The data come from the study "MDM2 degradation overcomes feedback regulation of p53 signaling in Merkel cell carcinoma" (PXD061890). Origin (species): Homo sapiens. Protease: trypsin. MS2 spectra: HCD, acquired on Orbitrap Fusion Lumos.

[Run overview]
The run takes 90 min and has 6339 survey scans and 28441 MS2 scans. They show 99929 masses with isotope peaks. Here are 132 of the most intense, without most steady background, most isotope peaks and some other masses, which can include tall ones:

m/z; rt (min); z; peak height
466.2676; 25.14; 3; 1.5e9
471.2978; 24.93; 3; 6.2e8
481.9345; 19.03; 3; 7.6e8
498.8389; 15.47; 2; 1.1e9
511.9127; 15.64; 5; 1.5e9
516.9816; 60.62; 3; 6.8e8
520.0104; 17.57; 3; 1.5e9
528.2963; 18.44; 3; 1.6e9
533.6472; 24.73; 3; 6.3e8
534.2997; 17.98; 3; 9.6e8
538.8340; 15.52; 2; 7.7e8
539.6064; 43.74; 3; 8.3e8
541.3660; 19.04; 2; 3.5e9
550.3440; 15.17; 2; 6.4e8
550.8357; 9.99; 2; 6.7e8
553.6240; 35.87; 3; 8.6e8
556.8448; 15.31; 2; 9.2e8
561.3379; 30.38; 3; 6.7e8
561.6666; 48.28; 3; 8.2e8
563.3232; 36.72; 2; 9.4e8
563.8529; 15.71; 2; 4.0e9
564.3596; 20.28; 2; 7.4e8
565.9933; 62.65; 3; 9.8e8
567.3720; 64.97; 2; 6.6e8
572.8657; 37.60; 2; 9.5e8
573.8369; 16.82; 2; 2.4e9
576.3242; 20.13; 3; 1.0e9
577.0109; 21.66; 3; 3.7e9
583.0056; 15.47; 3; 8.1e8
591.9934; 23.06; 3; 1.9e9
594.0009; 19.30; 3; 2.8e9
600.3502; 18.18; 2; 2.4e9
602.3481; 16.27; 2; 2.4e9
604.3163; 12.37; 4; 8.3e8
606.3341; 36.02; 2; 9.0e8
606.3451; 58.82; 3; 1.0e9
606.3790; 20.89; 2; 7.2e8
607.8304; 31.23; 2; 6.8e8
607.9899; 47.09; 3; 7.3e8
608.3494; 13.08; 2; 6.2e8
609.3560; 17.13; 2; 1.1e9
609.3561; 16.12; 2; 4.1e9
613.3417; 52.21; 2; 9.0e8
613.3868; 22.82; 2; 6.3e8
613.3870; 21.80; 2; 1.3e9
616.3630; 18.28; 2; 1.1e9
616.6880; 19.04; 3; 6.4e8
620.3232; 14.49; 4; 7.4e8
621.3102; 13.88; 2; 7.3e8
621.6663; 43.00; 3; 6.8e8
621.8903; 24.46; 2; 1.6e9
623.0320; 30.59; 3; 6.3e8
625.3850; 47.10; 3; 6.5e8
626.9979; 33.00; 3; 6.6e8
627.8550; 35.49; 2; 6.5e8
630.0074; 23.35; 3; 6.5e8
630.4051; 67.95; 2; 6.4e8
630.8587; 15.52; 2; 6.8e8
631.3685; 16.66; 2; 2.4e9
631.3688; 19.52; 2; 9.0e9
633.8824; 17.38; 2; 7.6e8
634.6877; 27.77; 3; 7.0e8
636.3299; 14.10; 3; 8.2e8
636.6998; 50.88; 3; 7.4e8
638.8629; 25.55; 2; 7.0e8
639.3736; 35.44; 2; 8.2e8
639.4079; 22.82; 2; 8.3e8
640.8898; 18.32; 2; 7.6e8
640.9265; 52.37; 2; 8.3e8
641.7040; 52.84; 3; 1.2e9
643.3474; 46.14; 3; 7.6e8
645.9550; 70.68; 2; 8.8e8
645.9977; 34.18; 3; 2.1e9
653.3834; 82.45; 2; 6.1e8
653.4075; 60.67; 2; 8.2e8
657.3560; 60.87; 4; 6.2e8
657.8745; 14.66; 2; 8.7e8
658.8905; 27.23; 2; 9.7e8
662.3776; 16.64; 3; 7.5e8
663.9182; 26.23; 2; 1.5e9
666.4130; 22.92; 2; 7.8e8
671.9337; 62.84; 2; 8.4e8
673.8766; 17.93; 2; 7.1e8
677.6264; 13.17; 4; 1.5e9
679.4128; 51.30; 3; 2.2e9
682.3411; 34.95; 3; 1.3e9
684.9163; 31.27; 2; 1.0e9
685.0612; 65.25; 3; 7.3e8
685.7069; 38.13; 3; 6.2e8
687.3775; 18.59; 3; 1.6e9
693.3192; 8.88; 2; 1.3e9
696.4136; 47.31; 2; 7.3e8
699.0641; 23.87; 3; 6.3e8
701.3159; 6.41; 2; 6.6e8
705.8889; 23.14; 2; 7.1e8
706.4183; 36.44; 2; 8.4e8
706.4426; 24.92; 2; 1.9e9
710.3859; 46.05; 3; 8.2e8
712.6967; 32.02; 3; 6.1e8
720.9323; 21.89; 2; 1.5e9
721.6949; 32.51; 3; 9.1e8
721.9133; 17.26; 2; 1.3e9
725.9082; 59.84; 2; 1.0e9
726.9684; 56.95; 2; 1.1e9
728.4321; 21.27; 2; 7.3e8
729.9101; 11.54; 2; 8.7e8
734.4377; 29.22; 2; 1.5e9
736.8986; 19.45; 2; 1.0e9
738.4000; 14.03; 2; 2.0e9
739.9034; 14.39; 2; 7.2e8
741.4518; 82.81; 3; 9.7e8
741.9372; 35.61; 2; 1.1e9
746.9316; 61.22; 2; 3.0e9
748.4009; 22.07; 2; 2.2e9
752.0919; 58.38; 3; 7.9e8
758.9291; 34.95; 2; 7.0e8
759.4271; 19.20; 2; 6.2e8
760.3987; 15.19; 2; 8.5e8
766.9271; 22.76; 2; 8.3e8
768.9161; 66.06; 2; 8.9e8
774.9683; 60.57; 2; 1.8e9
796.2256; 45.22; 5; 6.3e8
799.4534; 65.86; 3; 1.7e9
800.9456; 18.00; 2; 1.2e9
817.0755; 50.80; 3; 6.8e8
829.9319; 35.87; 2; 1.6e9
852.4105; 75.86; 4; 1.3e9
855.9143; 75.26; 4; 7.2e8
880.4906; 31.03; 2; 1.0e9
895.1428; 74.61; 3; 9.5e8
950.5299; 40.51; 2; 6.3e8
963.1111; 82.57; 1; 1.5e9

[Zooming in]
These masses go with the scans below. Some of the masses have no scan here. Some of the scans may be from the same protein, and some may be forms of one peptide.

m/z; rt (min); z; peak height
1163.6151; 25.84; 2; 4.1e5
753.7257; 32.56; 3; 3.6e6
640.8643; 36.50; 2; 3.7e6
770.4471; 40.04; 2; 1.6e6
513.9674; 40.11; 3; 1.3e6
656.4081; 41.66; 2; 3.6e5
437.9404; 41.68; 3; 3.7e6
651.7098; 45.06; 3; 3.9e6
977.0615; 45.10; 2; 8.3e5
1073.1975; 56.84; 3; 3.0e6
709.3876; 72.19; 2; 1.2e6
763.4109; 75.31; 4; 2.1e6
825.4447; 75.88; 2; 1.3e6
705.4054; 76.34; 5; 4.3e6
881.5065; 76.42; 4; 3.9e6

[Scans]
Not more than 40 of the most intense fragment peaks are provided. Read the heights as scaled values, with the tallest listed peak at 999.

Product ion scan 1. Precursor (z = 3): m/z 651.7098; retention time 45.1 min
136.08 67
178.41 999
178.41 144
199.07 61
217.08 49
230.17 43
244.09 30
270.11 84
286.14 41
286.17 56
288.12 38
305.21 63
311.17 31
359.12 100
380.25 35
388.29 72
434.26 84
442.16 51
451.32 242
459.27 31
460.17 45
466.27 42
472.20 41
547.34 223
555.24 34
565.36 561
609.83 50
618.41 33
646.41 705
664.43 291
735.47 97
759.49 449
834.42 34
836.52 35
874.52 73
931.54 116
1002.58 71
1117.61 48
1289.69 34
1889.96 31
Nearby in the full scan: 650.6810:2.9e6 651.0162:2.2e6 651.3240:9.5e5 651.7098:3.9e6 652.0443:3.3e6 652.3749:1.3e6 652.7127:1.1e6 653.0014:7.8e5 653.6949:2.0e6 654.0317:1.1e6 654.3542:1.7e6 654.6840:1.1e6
Assigned peaks:
451.32  y1 +K(+304.21)
565.36  y2 +N
664.43  y3 +V
735.47  y4 +A
836.52  y5 +T
434.26  b1 +(+304.21)-E
547.34  b2 +L
646.41  b3 +V
759.49  b4 +L
874.52  b5 +N(+0.98)
931.54  b6 +G
1002.58  b7 +A
1117.61  b8 +D
1289.69  b10 +TA
618.41  a3
199.07  int DT-H2O
217.08  int DT
244.09  int N(+0.98)GA
270.11  int ADT-H2O
286.14  int LN(+0.98)G
288.12  int ADT
359.12  int N(+0.98)GAD
305.21  cleaved tag
Possible sequences:
1. (+304.21)-ELVLN(+0.98)GADTAVNK(+304.21) [high, 99%]

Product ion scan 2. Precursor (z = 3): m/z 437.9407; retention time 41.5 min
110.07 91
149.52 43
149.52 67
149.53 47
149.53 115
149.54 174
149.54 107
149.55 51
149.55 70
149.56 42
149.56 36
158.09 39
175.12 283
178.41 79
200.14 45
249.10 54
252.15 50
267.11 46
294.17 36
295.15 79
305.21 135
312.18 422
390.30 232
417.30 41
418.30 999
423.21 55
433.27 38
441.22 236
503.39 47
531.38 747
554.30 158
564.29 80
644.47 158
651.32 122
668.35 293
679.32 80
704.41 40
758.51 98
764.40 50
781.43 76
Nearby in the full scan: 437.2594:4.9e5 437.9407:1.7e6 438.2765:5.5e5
Assigned peaks:
175.12  y1 +R
312.18  y2 +H
441.22  y3 +E
554.30  y4 +I
668.35  y5 +N
781.43  y6 +L
418.30  b1 +(+304.21)-I
531.38  b2 +L
644.47  b3 +L
758.51  b4 +N
158.09  y1-NH3
294.17  y2-H2O
295.15  y2-NH3
423.21  y3-H2O
651.32  y5-NH3
764.40  y6-NH3
390.30  a1
503.39  a2
249.10  int EH-H2O
267.11  int EH
110.07  imm. H
305.21  cleaved tag
Possible sequences:
1. (+304.21)-ILLNIEHR [high, 99%]

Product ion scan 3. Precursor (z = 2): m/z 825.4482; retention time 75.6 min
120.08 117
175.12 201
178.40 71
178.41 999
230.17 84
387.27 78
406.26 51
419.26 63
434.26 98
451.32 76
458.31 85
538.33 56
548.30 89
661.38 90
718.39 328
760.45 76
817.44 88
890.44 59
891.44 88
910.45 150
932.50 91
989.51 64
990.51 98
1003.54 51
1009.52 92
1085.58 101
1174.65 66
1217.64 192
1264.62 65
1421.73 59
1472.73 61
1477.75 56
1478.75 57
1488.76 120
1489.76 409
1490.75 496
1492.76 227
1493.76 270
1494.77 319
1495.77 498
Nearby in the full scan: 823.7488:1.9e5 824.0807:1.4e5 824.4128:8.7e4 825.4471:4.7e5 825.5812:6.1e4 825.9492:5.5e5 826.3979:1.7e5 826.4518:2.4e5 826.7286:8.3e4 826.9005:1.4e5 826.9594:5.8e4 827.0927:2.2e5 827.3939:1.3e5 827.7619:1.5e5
Assigned peaks:
175.12  y1 +R
387.27  y3 +VL
718.39  y6 +AME
890.44  y8 +GD
989.51  y9 +V
434.26  b1 +(+304.21)-E
548.30  b2 +N
661.38  b3 +I
760.45  b4 +V
932.50  b6 +GD
1003.54  b7 +A
406.26  a1
Possible sequences:
1. (+304.21)-ENIVGDAMEVLR [high, 99%]

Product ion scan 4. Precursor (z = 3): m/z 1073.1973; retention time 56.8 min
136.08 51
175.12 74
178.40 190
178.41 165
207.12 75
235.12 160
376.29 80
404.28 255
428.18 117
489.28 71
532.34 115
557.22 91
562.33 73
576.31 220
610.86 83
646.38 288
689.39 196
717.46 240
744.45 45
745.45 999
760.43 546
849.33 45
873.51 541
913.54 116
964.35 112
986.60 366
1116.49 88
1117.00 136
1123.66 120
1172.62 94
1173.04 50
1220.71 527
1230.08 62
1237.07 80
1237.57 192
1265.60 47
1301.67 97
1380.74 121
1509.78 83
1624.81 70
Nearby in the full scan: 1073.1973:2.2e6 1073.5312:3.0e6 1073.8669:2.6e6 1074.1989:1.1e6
Assigned peaks:
175.12  y1 +R
489.28  y4 +SLN
576.31  y5 +S
689.39  y6 +L
760.43  y7 +A
873.51  y8 +I
986.60  y9 +L
1123.66  y10 +H
562.33  y10++
1220.71  y11 +P
610.86  y11++
1380.74  y12 +C(+57.02)
1509.78  y13 +E
1624.81  y14 +D
1237.07  y22++
404.28  b1 +(+304.21)-V
532.34  b2 +Q
646.38  b4 +GG
745.45  b5 +V
913.54  b7 +PA
1172.62  b10 +GSD
1301.67  b11 +E
1116.49  b18++
1173.04  b19++ +L
376.29  a1
717.46  a5
207.12  int PH-CO
235.12  int PH
428.18  int PAGSD
557.22  int PAGSDE
136.08  imm. Y
1117.00  b18++ M+1
1237.57  y22++ M+1
Possible sequences:
1. (+304.21)-VQGGVPAGSDEYEDEC(+57.02)PHLIALSSLNR [high, 99%]

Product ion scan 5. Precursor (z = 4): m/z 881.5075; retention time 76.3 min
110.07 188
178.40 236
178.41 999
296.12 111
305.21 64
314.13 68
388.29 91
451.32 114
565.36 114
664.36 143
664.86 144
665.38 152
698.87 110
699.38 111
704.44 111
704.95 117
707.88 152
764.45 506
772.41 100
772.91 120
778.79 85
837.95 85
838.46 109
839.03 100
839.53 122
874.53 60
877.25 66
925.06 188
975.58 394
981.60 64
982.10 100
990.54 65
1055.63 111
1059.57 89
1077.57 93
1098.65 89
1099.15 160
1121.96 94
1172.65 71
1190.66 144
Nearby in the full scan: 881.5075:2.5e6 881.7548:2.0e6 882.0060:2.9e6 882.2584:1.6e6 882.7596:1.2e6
Assigned peaks:
451.32  y1 +K(+304.21)
565.36  y2 +N
975.58  y6
704.44  y7++ +K(+304.21)
839.03  y10++ +GLV
925.06  y12++ +GD
981.60  y13++ +I
1098.65  y15++ +SF
665.38  b4
764.45  b5 +V
990.54  b7 +PE
1077.57  b8 +S
1190.66  b9 +I
664.36  b10++ +H
707.88  b11++ +S
837.95  b13++ +FI
1059.57  b8-H2O
1172.65  b9-H2O
698.87  b11-H2O++
772.41  b12-H2O++
877.25  prec-NH3++++
296.12  int PES-H2O
314.13  int PES
110.07  imm. H
305.21  cleaved tag
664.86  b10++ M+1
699.38  b11-H2O++ M+1
704.95  y7++ M+1
772.91  b12-H2O++ M+1
838.46  b13++ M+1
839.53  y10++ M+1
982.10  y13++ M+1
1099.15  y15++ M+1
Possible sequences:
1. (+304.21)-TGTTVPESIHSFIGDGLVK(+304.21)PEALNK(+304.21) [high, 99%]

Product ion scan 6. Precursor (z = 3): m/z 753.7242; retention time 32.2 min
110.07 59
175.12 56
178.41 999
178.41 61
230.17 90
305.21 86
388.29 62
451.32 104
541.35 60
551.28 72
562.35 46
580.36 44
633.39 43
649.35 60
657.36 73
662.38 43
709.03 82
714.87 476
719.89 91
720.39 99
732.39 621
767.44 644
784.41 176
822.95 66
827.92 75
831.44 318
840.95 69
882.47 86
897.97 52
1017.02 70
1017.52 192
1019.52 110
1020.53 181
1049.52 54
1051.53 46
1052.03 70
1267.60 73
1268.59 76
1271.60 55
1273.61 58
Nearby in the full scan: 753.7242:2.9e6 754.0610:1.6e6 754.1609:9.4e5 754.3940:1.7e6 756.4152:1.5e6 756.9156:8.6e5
Assigned peaks:
175.12  y1 +R
831.44  y7
551.28  b2 +(+304.21)-MD
657.36  b6++
714.87  b7++ +D
827.92  b9++ +PE
541.35  y5-CH4SO
767.44  y7-CH4SO
882.47  y8-CH4SO
732.39  prec-CH4SO+++
305.21  cleaved tag
Possible sequences:
1. (+304.21)-MDTNK(+304.21)DDPELM(+15.99)LGR [fairly high, 90%]

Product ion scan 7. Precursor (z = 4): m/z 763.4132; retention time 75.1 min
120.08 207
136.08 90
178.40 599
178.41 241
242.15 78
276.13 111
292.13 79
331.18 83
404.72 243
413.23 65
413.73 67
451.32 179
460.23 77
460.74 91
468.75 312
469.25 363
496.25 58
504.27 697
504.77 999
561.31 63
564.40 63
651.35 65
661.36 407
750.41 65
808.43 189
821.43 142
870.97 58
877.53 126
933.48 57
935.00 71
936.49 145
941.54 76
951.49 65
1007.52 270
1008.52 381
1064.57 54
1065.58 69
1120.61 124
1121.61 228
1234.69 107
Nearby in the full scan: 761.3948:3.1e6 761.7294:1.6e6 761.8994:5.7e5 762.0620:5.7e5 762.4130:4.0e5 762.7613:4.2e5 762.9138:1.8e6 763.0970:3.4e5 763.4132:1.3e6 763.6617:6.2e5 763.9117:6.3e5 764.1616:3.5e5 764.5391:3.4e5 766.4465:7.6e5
Assigned peaks:
451.32  y1 +K(+304.21)
941.54  b6
821.43  b12++
870.97  b13++ +V
935.00  b14++ +Q
Possible sequences:
1. (+304.21)-LESGHLPSM(+15.99)QQLVQILDNEM(+15.99)K(+304.21) [fairly high, 90%]
Probably mixed in: (+304.21)-QSMVNSLPTFPTDIK(+304.21)/3 at m/z 762.76, with y2 564.40, b3 651.35, b4 750.41, y5 877.53, b6 951.49, b7 1064.57

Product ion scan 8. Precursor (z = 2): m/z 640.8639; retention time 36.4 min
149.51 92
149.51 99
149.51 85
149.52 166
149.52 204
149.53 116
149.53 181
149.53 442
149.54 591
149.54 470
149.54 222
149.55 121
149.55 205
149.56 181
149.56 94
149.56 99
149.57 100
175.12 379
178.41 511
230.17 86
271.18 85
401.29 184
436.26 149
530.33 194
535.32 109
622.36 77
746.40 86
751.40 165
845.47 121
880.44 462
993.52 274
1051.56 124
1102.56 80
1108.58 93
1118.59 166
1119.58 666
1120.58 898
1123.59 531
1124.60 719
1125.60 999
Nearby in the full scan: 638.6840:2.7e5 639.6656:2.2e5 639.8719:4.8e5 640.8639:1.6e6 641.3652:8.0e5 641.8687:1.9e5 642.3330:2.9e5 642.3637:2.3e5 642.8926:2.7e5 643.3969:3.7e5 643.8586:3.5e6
Assigned peaks:
175.12  y1 +R
401.29  y3 +LI
530.33  y4 +E
746.40  y6 +SE
845.47  y7 +V
436.26  b1 +(+304.21)-M
535.32  b2 +V
622.36  b3 +S
751.40  b4 +E
880.44  b5 +E
993.52  b6 +L
271.18  y2-NH3
Possible sequences:
1. (+304.21)-MVSEELIR [high, 99%]

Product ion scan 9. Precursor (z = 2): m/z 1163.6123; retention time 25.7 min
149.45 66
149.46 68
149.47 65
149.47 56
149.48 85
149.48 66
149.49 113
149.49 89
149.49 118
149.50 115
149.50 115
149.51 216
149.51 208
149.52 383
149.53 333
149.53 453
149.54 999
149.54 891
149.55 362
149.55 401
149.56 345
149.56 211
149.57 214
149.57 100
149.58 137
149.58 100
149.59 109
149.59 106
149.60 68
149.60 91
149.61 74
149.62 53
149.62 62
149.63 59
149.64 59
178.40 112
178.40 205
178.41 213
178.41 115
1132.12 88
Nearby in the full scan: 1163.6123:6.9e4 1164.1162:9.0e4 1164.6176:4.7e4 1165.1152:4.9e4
Assigned peaks: none
Possible sequences:
1. (+304.21)-SGQGDALASGPVETGPM(+15.99)K(+304.21) [low, 60%]

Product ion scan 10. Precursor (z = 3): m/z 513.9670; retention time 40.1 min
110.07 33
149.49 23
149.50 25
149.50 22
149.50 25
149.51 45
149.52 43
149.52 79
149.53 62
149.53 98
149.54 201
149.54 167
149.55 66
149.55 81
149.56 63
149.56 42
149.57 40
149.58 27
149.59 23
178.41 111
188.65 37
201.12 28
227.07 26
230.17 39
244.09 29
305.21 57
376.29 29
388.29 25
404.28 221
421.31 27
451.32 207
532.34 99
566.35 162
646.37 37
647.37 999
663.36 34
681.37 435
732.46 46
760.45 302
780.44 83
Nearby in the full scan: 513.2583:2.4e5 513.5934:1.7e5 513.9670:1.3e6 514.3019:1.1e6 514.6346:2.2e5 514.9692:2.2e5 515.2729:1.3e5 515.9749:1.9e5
Assigned peaks:
451.32  y1 +K(+304.21)
566.35  y2 +D
681.37  y3 +D
780.44  y4 +V
404.28  b1 +(+304.21)-V
532.34  b2 +Q
647.37  b3 +D
760.45  b4 +L
663.36  y3-H2O
376.29  a1
732.46  a4
244.09  int QD
305.21  cleaved tag
Possible sequences:
1. (+304.21)-VQDLVDDK(+304.21) [high, 99%]

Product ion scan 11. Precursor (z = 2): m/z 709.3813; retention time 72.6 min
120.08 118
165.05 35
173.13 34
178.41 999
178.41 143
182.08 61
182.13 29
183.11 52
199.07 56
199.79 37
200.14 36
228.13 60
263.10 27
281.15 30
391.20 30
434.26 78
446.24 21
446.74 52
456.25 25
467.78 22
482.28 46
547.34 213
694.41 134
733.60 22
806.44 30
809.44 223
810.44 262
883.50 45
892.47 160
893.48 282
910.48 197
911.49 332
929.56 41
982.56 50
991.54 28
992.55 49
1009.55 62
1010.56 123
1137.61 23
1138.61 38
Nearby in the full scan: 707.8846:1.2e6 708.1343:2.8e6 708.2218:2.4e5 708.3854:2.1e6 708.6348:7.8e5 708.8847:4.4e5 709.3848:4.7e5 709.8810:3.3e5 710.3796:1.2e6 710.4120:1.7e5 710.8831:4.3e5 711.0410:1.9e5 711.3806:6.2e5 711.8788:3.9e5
Assigned peaks:
182.08  y1 +Y
281.15  y2 +V
434.26  b1 +(+304.21)-E
547.34  b2 +L
694.41  b3 +F
809.44  b4 +D
910.48  b5 +T
1009.55  b6 +V
1137.61  b7 +Q
391.20  y3-H2O
892.47  b5-H2O
991.54  b6-H2O
120.08  imm. F
Possible sequences:
1. (+304.21)-ELFDTVQVY [high, 99%]

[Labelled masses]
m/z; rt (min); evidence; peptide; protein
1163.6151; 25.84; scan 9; (+304.21)-SGQGDALASGPVETGPM(+15.99)K(+304.21) (uncertain); MTOR, if the peptide is right
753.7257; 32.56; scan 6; (+304.21)-MDTNK(+304.21)DDPELM(+15.99)LGR; MTOR
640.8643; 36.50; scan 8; (+304.21)-MVSEELIR; MTOR
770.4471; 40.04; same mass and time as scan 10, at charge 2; (+304.21)-VQDLVDDK(+304.21); NPRL2
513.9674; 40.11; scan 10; (+304.21)-VQDLVDDK(+304.21); NPRL2
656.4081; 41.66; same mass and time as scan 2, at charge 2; (+304.21)-ILLNIEHR; MTOR
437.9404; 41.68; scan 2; (+304.21)-ILLNIEHR; MTOR
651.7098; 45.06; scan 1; (+304.21)-ELVLN(+0.98)GADTAVNK(+304.21); HERC4
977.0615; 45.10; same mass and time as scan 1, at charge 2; (+304.21)-ELVLN(+0.98)GADTAVNK(+304.21); HERC4
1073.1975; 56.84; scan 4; (+304.21)-VQGGVPAGSDEYEDEC(+57.02)PHLIALSSLNR; RIOK2
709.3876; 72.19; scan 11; (+304.21)-ELFDTVQVY; NPRL2
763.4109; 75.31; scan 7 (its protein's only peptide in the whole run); (+304.21)-LESGHLPSM(+15.99)QQLVQILDNEM(+15.99)K(+304.21); SELENOT (rests on one peptide)
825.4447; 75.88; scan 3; (+304.21)-ENIVGDAMEVLR; HERC4
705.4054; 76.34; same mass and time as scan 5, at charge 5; (+304.21)-TGTTVPESIHSFIGDGLVK(+304.21)PEALNK(+304.21); MTOR
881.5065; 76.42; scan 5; (+304.21)-TGTTVPESIHSFIGDGLVK(+304.21)PEALNK(+304.21); MTOR

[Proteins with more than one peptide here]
- Scans 1 and 3: 2 peptides of Probable E3 ubiquitin-protein ligase HERC4 (HERC4, Q5GLZ8). These scans cover residues 716-727 and 878-890 of its 1057 residues.
- Scans 2, 5, 6 and 8: 4 peptides of Serine/threonine-protein kinase mTOR (MTOR, P42345). These scans cover residues 1467-1480, 2011-2018, 2259-2266 and 2471-2495 of its 2549 residues. Scan 9 may belong here too.
- Scans 10 and 11: 2 peptides of GATOR1 complex protein NPRL2 (NPRL2, Q8WTW4). These scans cover residues 35-43 and 251-258 of its 380 residues.